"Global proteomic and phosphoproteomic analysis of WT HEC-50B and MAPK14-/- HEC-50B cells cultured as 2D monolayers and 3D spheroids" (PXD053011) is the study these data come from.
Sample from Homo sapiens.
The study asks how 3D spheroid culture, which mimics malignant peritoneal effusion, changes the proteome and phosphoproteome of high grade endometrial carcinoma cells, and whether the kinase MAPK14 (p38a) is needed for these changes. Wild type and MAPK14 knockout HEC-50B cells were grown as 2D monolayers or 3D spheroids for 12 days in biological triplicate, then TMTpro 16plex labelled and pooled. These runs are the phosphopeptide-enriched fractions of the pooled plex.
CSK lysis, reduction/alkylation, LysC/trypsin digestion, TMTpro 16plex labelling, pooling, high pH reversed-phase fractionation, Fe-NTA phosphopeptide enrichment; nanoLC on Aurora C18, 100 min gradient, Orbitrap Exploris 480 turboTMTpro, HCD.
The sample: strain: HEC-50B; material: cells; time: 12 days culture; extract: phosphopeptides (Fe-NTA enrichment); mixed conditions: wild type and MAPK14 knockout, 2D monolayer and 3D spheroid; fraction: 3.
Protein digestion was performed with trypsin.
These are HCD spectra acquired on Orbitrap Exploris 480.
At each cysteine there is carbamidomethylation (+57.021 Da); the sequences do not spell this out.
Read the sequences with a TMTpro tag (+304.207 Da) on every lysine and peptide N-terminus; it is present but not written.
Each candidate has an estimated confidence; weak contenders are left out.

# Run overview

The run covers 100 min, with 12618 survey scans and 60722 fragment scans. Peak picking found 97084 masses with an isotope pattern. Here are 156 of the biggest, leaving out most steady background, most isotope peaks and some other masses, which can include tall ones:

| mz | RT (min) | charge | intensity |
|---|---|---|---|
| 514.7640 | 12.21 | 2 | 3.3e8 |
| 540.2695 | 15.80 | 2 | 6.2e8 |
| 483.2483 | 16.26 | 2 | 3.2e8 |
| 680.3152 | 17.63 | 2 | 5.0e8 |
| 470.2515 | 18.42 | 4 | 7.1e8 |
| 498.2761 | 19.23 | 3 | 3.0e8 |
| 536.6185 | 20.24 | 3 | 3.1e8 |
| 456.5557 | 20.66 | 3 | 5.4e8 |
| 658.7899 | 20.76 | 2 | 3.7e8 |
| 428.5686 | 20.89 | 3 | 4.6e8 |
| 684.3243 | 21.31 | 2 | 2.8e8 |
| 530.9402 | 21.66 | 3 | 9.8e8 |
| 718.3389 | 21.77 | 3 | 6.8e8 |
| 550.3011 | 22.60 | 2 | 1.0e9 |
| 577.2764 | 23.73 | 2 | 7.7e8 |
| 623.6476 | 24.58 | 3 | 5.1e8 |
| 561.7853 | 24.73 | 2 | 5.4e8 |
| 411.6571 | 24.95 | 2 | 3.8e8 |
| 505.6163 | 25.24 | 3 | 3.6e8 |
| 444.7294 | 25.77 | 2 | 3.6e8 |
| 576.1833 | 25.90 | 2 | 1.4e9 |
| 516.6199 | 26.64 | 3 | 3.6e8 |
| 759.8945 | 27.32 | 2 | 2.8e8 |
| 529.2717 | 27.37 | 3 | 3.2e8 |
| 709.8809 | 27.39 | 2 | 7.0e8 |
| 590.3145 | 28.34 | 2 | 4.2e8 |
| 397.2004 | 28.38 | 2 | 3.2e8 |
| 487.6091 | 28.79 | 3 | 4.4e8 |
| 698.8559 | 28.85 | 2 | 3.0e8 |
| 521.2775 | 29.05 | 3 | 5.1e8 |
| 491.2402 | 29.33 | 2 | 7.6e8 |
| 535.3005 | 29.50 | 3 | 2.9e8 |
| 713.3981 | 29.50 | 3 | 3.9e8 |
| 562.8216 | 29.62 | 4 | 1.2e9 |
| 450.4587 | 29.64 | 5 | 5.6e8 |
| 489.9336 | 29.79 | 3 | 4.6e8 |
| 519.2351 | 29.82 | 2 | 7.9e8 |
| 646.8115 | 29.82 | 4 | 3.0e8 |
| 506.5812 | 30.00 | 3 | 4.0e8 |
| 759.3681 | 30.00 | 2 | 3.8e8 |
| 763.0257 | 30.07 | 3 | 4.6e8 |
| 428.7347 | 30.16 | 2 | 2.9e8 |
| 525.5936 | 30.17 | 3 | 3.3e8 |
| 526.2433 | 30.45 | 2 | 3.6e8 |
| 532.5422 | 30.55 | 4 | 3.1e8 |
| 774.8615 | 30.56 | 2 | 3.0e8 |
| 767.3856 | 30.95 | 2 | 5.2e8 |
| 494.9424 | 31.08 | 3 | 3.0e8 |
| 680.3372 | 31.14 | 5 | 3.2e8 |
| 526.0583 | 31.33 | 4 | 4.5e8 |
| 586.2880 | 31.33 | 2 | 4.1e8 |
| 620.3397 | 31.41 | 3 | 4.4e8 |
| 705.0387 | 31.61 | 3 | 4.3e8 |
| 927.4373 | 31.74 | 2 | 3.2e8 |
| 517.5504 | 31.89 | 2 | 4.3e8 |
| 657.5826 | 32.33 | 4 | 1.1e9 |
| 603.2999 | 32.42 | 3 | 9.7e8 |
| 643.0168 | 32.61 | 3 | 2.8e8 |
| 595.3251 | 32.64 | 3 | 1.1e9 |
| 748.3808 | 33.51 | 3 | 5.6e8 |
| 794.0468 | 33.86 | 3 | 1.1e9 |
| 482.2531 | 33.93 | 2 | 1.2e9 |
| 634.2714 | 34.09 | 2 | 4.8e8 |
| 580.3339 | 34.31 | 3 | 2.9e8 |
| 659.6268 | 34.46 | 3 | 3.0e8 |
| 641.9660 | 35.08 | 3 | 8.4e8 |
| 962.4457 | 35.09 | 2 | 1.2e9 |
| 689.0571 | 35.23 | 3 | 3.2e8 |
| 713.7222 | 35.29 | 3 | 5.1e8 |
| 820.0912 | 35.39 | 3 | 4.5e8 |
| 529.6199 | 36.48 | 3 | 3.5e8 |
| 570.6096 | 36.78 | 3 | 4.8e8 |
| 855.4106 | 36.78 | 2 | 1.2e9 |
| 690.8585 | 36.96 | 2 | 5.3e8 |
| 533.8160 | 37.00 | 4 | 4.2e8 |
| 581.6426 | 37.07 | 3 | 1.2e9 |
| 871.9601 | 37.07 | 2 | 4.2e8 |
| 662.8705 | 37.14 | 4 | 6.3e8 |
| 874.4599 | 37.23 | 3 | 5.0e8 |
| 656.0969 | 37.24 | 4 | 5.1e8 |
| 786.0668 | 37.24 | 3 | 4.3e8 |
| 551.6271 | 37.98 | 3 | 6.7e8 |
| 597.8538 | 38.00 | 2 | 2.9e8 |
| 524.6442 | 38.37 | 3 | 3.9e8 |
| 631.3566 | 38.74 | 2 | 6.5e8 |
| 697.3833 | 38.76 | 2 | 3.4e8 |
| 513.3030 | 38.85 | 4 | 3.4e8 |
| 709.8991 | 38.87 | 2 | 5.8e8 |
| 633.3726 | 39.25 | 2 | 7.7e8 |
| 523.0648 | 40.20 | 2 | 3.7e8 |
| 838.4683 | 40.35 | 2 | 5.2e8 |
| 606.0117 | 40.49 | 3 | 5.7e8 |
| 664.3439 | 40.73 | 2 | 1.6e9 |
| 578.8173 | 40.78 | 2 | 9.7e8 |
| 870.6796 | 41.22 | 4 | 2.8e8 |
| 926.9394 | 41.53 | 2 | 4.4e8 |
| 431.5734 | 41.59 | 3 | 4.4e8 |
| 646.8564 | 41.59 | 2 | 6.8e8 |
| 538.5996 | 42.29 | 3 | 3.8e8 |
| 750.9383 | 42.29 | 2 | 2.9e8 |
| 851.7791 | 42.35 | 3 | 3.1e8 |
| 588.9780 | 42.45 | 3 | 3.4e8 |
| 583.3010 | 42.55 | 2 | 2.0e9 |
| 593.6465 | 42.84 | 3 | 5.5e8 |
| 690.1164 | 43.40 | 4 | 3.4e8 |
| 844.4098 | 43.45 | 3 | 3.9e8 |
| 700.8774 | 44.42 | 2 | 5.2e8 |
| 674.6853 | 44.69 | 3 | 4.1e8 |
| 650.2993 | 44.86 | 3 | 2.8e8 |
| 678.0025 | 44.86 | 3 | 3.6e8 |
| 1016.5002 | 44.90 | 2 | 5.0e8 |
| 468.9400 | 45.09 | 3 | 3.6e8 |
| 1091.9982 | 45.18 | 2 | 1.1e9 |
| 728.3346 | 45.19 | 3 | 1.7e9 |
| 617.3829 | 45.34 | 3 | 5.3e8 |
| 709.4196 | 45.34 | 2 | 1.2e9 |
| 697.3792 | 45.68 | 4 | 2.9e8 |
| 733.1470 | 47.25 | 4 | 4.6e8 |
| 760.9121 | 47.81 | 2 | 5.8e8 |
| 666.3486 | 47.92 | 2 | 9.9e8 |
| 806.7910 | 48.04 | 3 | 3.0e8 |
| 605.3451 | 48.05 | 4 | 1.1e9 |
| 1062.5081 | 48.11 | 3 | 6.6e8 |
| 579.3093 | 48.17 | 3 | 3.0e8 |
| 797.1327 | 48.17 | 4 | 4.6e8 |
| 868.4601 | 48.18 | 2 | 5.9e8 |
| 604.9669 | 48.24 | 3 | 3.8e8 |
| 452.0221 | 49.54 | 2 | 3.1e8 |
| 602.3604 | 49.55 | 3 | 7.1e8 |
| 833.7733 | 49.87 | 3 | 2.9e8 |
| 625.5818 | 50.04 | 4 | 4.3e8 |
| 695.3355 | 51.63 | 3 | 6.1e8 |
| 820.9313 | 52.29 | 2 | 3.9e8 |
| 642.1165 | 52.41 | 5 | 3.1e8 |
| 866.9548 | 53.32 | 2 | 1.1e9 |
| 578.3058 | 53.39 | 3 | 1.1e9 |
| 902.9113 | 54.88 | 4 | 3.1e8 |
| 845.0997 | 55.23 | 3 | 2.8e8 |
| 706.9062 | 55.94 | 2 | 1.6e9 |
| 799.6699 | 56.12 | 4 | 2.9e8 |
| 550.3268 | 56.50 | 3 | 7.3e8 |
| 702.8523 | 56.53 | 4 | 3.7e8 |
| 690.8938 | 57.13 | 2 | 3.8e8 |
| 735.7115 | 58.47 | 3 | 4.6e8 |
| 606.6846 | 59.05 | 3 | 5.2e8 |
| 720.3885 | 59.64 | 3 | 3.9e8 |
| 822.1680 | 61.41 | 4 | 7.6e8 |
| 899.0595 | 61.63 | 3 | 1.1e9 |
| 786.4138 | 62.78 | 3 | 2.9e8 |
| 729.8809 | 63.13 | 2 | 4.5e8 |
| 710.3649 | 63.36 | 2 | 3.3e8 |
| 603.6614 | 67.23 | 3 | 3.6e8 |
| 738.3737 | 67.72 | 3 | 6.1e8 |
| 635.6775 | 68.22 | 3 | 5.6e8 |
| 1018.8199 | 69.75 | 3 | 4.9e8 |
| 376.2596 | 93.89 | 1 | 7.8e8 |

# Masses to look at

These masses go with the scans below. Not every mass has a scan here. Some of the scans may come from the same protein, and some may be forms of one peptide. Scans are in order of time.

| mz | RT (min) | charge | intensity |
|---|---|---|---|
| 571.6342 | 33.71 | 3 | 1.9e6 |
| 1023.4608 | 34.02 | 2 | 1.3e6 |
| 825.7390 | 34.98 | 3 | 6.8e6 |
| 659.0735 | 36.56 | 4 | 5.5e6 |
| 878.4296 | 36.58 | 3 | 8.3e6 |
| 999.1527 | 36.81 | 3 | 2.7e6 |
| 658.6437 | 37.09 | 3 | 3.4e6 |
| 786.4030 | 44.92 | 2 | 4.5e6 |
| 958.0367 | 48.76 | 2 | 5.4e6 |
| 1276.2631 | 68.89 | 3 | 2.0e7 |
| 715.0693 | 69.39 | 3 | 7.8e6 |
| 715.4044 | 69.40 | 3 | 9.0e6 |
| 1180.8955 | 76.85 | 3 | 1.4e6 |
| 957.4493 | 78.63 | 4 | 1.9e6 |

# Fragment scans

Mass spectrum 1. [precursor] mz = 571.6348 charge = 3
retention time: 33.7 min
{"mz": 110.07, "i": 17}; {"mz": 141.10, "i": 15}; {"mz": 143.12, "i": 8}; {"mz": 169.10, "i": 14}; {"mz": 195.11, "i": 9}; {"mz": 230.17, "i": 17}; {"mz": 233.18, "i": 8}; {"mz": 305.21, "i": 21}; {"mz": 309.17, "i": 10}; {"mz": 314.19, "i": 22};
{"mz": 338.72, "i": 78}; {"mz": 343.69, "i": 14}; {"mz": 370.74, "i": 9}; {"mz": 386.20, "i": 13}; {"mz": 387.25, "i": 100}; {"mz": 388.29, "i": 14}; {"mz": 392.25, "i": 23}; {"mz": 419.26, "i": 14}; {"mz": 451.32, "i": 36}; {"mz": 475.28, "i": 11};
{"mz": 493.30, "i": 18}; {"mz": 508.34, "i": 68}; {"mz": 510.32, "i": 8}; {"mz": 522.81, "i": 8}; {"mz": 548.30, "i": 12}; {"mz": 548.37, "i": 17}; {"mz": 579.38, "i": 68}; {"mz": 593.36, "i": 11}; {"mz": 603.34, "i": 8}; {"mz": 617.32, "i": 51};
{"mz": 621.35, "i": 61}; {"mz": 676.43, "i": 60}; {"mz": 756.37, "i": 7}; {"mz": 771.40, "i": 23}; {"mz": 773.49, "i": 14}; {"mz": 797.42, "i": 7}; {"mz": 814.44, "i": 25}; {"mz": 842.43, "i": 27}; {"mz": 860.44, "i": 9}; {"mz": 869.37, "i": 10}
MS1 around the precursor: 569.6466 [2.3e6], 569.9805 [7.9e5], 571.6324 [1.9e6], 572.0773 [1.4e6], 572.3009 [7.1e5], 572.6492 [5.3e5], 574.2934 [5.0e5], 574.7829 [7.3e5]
Identified fragments:
451.32,y1
508.34,y2
579.38,y3
676.43,y4
338.72,y4 2+
773.49,y5
387.25,y5 2+
419.26,b1
548.30,b2
869.37,b5
617.32,b3-H3PO4
771.40,b5-H3PO4
842.43,b6-H3PO4
141.10,internal-AP-CO
169.10,internal-AP
195.11,internal-PP
305.21,intact tag
Interpretation: NES[Phospho]PGAPPAGK (very strong)

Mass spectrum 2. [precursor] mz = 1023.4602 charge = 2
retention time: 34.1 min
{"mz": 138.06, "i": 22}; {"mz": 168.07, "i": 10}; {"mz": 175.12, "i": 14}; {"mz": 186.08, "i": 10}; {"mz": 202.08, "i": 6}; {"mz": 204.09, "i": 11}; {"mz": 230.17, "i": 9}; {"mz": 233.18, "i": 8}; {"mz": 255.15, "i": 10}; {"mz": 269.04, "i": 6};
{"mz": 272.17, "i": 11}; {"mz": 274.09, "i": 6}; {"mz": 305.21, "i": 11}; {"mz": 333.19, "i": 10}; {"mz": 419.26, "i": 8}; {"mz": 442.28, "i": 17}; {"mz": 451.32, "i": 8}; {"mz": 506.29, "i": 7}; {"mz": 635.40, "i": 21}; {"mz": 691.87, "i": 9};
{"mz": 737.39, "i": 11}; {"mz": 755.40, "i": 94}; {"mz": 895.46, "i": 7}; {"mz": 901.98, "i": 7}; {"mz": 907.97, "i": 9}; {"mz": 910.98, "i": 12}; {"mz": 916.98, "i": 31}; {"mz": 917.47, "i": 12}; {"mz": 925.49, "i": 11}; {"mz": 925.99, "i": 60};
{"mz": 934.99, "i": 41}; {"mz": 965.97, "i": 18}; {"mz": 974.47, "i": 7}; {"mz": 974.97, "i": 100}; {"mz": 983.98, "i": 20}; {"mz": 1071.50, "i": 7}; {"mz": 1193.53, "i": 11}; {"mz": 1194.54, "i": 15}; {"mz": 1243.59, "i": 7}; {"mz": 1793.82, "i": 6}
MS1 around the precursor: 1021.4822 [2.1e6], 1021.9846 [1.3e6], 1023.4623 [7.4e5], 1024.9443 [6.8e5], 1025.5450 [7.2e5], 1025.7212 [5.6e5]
Identified fragments:
175.12,y1
272.17,y2
442.28,y4
755.40,y7
1071.50,y11
419.26,b1
506.29,b2
255.15,y2-NH3
737.39,y7-H2O
1193.53,b11-H3PO4
974.47,parent-H3PO4 2+
305.21,intact tag
1194.54,b11-H3PO4 M+1
Interpretation: NSS[Phospho]SAGSGSGDPSEGLPR (weak) / NSSS[Phospho]AGSGSGDPSEGLPR (very weak) / NSSSAGS[Phospho]GSGDPSEGLPR (very weak)

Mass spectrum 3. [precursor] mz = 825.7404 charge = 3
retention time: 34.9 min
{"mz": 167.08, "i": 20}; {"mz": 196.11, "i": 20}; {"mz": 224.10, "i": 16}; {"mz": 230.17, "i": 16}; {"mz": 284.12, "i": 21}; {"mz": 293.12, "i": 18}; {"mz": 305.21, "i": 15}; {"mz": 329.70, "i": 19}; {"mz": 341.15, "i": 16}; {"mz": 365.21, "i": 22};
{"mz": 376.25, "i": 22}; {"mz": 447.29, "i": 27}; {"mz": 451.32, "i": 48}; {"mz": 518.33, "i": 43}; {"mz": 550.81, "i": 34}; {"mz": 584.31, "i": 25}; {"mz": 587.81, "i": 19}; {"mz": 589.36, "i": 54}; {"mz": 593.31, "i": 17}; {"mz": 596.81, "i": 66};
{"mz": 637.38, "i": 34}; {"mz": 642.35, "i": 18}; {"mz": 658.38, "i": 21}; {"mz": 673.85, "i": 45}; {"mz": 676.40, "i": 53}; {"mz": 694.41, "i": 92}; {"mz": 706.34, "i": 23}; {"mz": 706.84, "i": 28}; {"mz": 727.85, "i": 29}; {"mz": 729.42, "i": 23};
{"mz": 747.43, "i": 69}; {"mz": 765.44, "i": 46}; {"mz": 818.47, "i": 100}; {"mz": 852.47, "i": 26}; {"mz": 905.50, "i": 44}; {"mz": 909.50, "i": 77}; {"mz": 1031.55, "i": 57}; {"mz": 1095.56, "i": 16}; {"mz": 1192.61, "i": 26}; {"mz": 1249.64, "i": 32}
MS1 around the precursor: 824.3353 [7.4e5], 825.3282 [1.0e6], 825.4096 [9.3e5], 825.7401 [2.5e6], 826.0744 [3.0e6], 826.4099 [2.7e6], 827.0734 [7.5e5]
Identified fragments:
451.32,y1
637.38,y3
694.41,y4
765.44,y5
852.47,y6
909.50,y7
1095.56,y9
1192.61,y10
596.81,y10 2+
1249.64,y11
673.85,y12 2+
376.25,b1
447.29,b2
518.33,b3
589.36,b4
676.40,b5
747.43,b6
818.47,b7
905.50,b8
587.81,y10-H2O 2+
658.38,b5-H2O
729.42,b6-H2O
1031.55,b10-H3PO4
284.12,internal-PGE
341.15,internal-GPGE
305.21,intact tag
Interpretation: AAAASAASGS[Phospho]PGPGEGSAGGEK (very strong)

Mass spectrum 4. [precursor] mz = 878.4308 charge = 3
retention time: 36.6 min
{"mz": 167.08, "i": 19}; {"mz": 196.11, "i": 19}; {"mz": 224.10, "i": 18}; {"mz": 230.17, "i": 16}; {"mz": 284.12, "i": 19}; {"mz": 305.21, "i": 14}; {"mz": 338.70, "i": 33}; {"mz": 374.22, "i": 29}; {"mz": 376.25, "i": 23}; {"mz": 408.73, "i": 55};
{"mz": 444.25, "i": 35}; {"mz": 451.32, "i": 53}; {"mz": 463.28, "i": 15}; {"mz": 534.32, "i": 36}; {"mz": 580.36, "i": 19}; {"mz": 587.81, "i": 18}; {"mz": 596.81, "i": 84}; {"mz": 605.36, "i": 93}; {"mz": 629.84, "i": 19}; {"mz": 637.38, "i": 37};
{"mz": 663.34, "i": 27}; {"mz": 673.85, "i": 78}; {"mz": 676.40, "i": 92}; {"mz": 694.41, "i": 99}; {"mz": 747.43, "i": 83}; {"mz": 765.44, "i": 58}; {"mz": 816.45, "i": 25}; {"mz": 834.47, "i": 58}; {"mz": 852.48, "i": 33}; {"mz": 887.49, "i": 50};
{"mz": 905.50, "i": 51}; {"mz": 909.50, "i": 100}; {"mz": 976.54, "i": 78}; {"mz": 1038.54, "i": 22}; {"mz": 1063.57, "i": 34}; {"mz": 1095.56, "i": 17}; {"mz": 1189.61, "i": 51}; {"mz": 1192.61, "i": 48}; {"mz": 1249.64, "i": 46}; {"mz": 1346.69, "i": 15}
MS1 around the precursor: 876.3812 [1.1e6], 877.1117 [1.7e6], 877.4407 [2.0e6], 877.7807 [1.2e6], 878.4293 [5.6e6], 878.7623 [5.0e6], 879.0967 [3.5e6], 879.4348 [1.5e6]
Compared with scan 3, this peptide measures about 158.07 Da heavier. Shared peaks include that scan's y5, y6, y7, y9, y10, y10 2+, y11 and y12 2+. Moved by the same mass: that scan's b2 to 605.36 (b4 here), b3 to 676.40 (b5 here), b4 to 747.43 (b6 here), b5 to 834.47 (b7 here), b6 to 905.50 (b8 here).
Identified fragments:
451.32,y1
580.36,y2
637.38,y3
694.41,y4
765.44,y5
852.48,y6
909.50,y7
1038.54,y8
1095.56,y9
1192.61,y10
596.81,y10 2+
1249.64,y11
1346.69,y12
673.85,y12 2+
376.25,b1
463.28,b2
534.32,b3
605.36,b4
676.40,b5
747.43,b6
834.47,b7
905.50,b8
976.54,b9
1063.57,b10
338.70,y4-H2O 2+
374.22,y5-H2O 2+
587.81,y10-H2O 2+
816.45,b7-H2O
887.49,b8-H2O
1189.61,b12-H3PO4
284.12,internal-PGE
305.21,intact tag
Interpretation: ASAAAASAASGS[Phospho]PGPGEGSAGGEK (strong)

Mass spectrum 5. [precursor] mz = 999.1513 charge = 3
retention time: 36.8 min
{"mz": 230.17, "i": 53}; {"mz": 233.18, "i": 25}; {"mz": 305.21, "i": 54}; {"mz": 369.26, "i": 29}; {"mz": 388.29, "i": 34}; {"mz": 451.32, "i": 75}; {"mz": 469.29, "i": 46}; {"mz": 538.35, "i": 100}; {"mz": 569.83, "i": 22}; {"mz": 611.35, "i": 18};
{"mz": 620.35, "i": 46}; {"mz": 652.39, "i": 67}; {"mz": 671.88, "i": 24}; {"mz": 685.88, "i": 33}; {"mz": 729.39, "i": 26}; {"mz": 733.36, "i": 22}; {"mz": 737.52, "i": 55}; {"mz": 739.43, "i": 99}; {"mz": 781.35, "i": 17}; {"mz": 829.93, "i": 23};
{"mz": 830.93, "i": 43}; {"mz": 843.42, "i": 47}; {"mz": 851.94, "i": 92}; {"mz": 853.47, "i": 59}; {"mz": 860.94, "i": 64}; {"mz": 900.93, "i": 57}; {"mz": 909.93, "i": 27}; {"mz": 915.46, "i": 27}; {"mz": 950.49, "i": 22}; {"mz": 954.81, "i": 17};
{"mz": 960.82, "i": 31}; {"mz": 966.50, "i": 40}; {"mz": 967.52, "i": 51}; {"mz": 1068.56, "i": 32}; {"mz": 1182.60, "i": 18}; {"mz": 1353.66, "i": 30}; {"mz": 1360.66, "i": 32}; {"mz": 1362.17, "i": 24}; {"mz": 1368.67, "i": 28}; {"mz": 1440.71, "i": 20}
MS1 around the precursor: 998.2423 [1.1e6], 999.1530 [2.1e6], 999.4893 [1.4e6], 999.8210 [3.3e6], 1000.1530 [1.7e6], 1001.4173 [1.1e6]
Identified fragments:
451.32,y1
538.35,y2
652.39,y3
739.43,y4
853.47,y5
967.52,y6
1068.56,y7
1182.60,y8
1353.66,y11
1440.71,y12
737.52,b1
369.26,b1 2+
950.49,y6-NH3
469.29,b3-H3PO4 2+
569.83,b6-H3PO4 2+
620.35,b7-H3PO4 2+
685.88,b8-H3PO4 2+
729.39,b9-H3PO4 2+
829.93,b12-H3PO4 2+
915.46,b14-H3PO4 2+
966.50,parent-H3PO4 3+
305.21,intact tag
Interpretation: KMS[Phospho]GGSTMSSGGGNTNNSNSK (moderate) / KMSGGS[Phospho]TMSSGGGNTNNSNSK (very weak)

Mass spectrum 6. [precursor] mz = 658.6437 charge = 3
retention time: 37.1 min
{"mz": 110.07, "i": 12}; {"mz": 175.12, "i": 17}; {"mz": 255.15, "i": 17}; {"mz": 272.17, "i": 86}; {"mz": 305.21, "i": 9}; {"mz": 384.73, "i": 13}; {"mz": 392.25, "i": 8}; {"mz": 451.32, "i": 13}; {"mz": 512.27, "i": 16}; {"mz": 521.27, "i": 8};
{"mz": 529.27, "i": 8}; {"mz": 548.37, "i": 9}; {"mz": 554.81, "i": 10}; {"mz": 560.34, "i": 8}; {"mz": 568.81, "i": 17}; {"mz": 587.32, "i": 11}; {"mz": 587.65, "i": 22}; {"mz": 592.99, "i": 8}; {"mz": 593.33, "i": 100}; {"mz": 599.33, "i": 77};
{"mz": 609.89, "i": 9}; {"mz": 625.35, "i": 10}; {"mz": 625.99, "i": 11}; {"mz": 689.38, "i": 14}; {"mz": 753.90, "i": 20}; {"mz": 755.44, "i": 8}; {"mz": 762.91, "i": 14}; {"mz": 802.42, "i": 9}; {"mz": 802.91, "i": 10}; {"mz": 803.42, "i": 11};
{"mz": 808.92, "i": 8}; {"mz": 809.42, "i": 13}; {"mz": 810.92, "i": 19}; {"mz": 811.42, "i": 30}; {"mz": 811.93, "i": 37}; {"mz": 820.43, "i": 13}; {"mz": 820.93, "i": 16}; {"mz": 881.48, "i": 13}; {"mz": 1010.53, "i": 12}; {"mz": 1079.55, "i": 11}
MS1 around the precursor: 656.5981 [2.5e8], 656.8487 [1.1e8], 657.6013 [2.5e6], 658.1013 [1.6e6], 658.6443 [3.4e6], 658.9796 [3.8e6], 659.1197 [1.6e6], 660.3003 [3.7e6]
Identified fragments:
175.12,y1
272.17,y2
529.27,y4
755.44,y6
255.15,y2-NH3
881.48,y8-H3PO4
1010.53,y9-H3PO4
384.73,b4-H3PO4 2+
625.99,parent-H3PO4 3+
110.07,imm(H)
305.21,intact tag
Interpretation: RTHS[Phospho]EGS[Phospho]LLQEPR (moderate) / RT[Phospho]HSEGS[Phospho]LLQEPR (very weak)

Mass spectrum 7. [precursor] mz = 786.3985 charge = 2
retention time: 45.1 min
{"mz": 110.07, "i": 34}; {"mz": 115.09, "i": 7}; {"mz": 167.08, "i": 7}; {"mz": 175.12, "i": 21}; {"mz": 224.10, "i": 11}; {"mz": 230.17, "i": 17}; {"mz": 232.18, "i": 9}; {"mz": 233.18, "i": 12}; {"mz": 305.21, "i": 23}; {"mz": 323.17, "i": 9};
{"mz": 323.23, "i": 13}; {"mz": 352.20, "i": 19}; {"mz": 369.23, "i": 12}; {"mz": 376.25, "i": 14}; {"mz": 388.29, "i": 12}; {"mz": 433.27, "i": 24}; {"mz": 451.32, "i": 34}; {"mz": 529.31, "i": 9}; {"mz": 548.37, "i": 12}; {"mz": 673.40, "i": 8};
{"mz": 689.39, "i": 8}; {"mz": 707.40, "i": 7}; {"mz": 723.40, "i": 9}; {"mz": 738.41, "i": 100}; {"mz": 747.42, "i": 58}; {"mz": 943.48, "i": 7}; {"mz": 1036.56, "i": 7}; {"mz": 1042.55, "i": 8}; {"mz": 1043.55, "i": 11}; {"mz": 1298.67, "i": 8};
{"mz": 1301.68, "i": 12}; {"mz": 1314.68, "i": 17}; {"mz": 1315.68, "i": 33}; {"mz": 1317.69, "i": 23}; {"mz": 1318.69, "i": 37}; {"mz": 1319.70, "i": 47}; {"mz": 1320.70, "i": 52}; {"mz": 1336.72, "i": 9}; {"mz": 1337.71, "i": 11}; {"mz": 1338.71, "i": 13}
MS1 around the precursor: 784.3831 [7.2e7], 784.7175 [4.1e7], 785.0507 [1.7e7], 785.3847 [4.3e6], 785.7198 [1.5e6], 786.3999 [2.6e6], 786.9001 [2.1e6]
Identified fragments:
175.12,y1
369.23,y3
433.27,b1
352.20,y3-NH3
305.21,intact tag
Interpretation: QVAS[Phospho]FGSAAPPR (moderate) / QVASFGS[Phospho]AAPPR (very weak)

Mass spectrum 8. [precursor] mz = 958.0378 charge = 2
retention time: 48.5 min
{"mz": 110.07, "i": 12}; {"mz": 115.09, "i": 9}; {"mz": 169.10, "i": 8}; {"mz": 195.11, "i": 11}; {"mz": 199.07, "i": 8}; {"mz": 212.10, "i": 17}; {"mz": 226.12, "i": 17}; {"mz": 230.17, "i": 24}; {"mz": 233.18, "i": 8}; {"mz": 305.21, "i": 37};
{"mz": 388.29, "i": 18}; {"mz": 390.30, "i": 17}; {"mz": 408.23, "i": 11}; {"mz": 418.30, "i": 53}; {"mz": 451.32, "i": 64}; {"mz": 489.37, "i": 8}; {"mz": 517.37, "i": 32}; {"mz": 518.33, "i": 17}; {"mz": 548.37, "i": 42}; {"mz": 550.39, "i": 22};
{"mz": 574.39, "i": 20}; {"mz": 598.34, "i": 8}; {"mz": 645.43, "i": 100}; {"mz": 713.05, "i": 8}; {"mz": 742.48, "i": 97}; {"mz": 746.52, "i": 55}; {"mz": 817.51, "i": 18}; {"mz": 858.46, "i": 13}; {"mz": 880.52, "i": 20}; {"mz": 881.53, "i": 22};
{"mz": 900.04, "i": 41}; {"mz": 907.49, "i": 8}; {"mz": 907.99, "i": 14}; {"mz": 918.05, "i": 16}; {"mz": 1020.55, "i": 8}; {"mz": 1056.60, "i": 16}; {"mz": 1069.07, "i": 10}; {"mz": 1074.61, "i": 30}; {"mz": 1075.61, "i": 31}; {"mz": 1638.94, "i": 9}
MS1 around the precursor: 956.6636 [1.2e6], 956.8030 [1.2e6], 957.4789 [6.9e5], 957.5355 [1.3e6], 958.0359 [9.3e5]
Identified fragments:
451.32,y1
548.37,y2
742.48,y4
418.30,b1
517.37,b2
574.39,b3
645.43,b4
817.51,b6
1074.61,b9-H3PO4
390.30,a1
489.37,a2
195.11,internal-PP
305.21,intact tag
1075.61,b9-H3PO4 M+1
Interpretation: LVGATATSS[Phospho]PPPK isolated at M+1 (weak) / LVGATATS[Phospho]SPPPK isolated at M+1 (very weak) / LVGATAT[Phospho]SSPPPK isolated at M+1 (very weak)

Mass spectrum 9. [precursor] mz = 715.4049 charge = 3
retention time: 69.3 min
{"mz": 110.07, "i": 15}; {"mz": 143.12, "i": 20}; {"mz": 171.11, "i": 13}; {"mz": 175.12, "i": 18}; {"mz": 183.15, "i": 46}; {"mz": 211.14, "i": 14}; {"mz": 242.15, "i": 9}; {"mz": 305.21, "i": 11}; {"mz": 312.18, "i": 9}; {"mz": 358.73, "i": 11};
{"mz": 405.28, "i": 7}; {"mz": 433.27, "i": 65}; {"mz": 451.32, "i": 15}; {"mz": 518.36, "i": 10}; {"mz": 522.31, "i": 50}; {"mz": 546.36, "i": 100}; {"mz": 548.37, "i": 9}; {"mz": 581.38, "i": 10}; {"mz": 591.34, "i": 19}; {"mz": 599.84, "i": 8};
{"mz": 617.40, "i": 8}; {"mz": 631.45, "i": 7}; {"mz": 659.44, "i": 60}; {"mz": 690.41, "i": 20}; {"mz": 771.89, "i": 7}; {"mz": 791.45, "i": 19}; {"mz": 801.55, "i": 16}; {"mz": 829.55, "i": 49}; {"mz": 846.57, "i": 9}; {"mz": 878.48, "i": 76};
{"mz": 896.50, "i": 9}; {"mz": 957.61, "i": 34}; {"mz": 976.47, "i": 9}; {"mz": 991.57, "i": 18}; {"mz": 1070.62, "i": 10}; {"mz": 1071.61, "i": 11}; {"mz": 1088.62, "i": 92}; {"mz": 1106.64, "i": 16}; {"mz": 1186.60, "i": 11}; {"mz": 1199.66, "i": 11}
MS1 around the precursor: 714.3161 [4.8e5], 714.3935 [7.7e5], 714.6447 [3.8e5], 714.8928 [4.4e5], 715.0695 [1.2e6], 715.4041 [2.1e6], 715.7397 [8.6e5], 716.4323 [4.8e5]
Identified fragments:
175.12,y1
312.18,y2
522.31,y4
976.47,y8
1186.60,y10
433.27,b1
546.36,b2
659.44,b3
829.55,b5
957.61,b6
591.34,y5-H3PO4
690.41,y6-H3PO4
791.45,y7-H3PO4
878.48,y8-H3PO4
991.57,y9-H3PO4
1088.62,y10-H3PO4
405.28,a1
518.36,a2
631.45,a3
801.55,a5
143.12,internal-LG-CO
171.11,internal-LG
183.15,internal-PI-CO
211.14,internal-PI
242.15,internal-LQ
110.07,imm(H)
305.21,intact tag
Interpretation: QLLGLQPISTVS[Phospho]PLHR isolated at M+1 (very strong)

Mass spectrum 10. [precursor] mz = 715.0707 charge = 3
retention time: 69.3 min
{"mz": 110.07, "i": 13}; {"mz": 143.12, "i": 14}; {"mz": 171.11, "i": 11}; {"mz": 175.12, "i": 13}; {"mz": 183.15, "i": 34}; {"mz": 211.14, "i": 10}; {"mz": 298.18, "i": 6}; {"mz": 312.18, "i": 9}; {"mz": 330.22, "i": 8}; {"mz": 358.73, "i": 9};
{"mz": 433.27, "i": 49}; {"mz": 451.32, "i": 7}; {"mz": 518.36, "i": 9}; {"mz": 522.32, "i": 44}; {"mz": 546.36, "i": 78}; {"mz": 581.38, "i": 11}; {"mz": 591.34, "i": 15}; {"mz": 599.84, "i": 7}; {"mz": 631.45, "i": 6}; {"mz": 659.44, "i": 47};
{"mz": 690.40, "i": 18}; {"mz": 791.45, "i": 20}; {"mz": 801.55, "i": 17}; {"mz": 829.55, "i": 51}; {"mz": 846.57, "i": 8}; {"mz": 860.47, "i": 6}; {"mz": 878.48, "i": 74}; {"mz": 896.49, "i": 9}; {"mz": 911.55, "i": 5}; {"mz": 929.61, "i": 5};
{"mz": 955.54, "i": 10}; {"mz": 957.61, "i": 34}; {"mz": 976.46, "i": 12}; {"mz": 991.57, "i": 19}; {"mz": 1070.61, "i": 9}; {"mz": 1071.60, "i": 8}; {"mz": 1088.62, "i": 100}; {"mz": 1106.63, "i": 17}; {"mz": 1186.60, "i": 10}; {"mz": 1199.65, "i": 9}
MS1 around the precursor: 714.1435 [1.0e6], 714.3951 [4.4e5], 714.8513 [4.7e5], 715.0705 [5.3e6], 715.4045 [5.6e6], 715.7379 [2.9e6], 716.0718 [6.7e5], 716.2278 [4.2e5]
Identified fragments:
175.12,y1
312.18,y2
522.32,y4
976.46,y8
1186.60,y10
433.27,b1
546.36,b2
659.44,b3
829.55,b5
957.61,b6
591.34,y5-H3PO4
690.40,y6-H3PO4
791.45,y7-H3PO4
878.48,y8-H3PO4
991.57,y9-H3PO4
1088.62,y10-H3PO4
518.36,a2
631.45,a3
801.55,a5
929.61,a6
143.12,internal-LG-CO
171.11,internal-LG
183.15,internal-PI-CO
211.14,internal-PI
298.18,internal-PIS
110.07,imm(H)
Interpretation: QLLGLQPISTVS[Phospho]PLHR (very strong)

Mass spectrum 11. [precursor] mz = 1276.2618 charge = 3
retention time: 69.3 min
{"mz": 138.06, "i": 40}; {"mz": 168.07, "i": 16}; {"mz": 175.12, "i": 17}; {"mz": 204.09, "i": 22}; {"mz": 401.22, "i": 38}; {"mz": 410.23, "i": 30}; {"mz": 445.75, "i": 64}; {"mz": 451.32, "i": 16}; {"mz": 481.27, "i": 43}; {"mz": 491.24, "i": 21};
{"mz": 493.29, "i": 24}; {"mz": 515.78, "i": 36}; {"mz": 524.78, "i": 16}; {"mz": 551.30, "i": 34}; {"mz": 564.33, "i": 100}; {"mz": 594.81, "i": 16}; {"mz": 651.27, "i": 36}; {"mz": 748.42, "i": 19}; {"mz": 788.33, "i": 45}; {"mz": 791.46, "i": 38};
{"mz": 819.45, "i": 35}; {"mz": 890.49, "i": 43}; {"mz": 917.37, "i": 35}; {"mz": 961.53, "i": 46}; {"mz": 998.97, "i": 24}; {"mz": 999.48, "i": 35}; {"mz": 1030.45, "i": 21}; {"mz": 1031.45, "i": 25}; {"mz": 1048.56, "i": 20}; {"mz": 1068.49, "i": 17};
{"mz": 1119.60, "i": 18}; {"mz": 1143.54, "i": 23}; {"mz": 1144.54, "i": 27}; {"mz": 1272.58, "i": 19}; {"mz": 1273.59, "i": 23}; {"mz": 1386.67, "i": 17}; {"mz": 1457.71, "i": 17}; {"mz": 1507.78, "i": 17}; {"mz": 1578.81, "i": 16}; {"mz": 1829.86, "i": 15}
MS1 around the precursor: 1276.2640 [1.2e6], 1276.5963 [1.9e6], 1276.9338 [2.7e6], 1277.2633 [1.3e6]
Identified fragments:
175.12,y1
491.24,y4
651.27,y5
788.33,y6
917.37,y7
1030.45,y8
1143.54,y9
1272.58,y10
493.29,b2
564.33,b3
748.42,b5
819.45,b6
890.49,b7
961.53,b8
1048.56,b9
1119.60,b10
791.46,a6
1031.45,y8 M+1
1144.54,y9 M+1
1273.59,y10 M+1
Interpretation: STAPSAAASAS[Phospho]ASAAASSPAGGGAEALELLEHCGVCR (weak) / STAPSAAASASASAAASS[Phospho]PAGGGAEALELLEHCGVCR (very weak) / STAPSAAASASAS[Phospho]AAASSPAGGGAEALELLEHCGVCR (very weak) / STAPSAAASASASAAAS[Phospho]SPAGGGAEALELLEHCGVCR (very weak)

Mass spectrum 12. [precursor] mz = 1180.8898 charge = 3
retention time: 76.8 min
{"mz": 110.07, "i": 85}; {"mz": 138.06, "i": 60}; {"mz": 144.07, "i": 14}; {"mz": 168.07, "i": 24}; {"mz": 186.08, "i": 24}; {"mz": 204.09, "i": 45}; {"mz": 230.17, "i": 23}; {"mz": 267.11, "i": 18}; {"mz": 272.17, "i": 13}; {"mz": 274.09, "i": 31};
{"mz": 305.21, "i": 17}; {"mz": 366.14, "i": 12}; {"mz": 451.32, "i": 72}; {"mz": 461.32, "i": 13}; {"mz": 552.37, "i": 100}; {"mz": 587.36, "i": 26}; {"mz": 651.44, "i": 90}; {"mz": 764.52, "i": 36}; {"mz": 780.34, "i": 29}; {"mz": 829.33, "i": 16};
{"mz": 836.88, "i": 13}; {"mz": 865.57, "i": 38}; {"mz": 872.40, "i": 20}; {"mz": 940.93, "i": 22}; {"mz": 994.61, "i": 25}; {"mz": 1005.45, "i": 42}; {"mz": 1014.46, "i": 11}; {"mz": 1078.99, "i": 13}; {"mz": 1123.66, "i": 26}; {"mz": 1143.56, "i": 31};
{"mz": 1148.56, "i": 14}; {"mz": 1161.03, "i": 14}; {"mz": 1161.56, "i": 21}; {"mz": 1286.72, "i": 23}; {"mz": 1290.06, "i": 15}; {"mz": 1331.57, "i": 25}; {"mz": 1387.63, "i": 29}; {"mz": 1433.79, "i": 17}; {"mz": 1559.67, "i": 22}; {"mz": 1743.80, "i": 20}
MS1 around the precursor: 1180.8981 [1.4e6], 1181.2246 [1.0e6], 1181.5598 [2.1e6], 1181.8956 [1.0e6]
Identified fragments:
451.32,y1
552.37,y2
651.44,y3
764.52,y4
865.57,y5
994.61,y6
1123.66,y7
1286.72,y8
1433.79,y9
461.32,b1
829.33,b11 2+
587.36,b3-H3PO4
1143.56,b7-H3PO4
1387.63,b9-H3PO4
1559.67,b11-H3PO4
780.34,b11-H3PO4 2+
836.88,b12-H3PO4 2+
1743.80,b13-H3PO4
872.40,b13-H3PO4 2+
940.93,b14-H3PO4 2+
1005.45,b15-H3PO4 2+
1078.99,b16-H3PO4 2+
267.11,internal-HE
110.07,imm(H)
305.21,intact tag
Interpretation: RGS[Phospho]MFYDEDGDLAHEFYEETIVTK (very strong)

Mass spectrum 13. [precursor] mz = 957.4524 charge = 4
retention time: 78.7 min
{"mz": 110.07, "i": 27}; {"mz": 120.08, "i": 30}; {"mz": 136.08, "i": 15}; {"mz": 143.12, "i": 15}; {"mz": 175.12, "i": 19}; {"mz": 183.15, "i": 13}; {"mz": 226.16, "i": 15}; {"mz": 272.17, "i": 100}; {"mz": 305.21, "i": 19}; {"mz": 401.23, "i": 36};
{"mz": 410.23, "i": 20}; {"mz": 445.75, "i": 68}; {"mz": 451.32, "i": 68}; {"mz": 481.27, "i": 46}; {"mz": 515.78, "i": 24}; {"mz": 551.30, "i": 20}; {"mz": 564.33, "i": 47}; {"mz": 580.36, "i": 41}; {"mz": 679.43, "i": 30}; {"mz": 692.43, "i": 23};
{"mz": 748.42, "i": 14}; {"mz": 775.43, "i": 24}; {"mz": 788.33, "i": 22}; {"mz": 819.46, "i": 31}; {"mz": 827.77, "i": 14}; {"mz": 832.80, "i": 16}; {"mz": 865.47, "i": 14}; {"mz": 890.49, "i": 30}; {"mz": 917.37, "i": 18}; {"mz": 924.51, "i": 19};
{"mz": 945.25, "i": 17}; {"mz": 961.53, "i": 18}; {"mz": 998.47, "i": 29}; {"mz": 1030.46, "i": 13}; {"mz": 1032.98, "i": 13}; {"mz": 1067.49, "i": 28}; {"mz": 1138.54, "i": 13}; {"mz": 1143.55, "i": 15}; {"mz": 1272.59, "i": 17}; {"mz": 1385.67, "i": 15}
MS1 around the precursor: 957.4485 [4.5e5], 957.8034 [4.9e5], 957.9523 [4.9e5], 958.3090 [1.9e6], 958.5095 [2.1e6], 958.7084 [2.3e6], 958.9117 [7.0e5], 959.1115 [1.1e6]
Identified fragments:
175.12,y1
788.33,y6
917.37,y7
1030.46,y8
1143.55,y9
1272.59,y10
1385.67,y11
998.47,y19 2+
564.33,b3
748.42,b5
819.46,b6
890.49,b7
961.53,b8
1032.98,y20-H3PO4 2+
110.07,imm(H)
305.21,intact tag
Interpretation: STAPSAAASASASAAASS[Phospho]PAGGGAEALELLEHCGVCR (moderate) / STAPSAAAS[Phospho]ASASAAASSPAGGGAEALELLEHCGVCR (very weak)

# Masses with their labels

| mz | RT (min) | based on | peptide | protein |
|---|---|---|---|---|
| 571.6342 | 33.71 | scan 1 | NES[Phospho]PGAPPAGK | RGS3 |
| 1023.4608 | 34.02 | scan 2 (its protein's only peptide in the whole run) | NSS[Phospho]SAGSGSGDPSEGLPR (site uncertain) | DCAF11 (rests on one peptide) |
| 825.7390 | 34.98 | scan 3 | AAAASAASGS[Phospho]PGPGEGSAGGEK | TRIM28 |
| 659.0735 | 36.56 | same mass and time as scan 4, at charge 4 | ASAAAASAASGS[Phospho]PGPGEGSAGGEK | TRIM28 |
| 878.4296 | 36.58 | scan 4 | ASAAAASAASGS[Phospho]PGPGEGSAGGEK | TRIM28 |
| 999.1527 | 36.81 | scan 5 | KMS[Phospho]GGSTMSSGGGNTNNSNSK (site uncertain) | LDB1 |
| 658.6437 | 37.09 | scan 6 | RTHS[Phospho]EGS[Phospho]LLQEPR (site uncertain) | RGS3 |
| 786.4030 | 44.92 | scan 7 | QVAS[Phospho]FGSAAPPR (site uncertain) | PARP4 |
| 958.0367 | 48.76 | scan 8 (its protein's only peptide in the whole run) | LVGATATSS[Phospho]PPPK isolated at M+1 (site uncertain) | FYTTD1 (rests on one peptide) |
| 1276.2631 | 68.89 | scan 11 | STAPSAAASAS[Phospho]ASAAASSPAGGGAEALELLEHCGVCR (site uncertain) | TRIM28 |
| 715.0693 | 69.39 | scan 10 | QLLGLQPISTVS[Phospho]PLHR | PARP4 |
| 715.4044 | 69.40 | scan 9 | QLLGLQPISTVS[Phospho]PLHR isolated at M+1 | PARP4 |
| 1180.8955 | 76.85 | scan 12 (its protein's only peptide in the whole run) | RGS[Phospho]MFYDEDGDLAHEFYEETIVTK | TUSC2 (rests on one peptide) |
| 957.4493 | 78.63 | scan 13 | STAPSAAASASASAAASS[Phospho]PAGGGAEALELLEHCGVCR (uncertain) | TRIM28, if the peptide is right |

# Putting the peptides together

- Scans 1 and 6: 2 peptides of Regulator of G-protein signaling 3 (RGS3, P49796). These scans cover residues 940-952 and 1042-1052 of its 1198 residues.
- Scans 3, 4 and 11: 3 peptides of Transcription intermediary factor 1-beta (TRIM28, Q13263). These scans cover residues 8-31 and 33-69 of its 835 residues. Scan 13 may belong here too.
- Scans 7, 9 and 10: 2 peptides of Protein mono-ADP-ribosyltransferase PARP4 (PARP4, Q9UKK3). These scans cover residues 1346-1357 and 1702-1717 of its 1724 residues.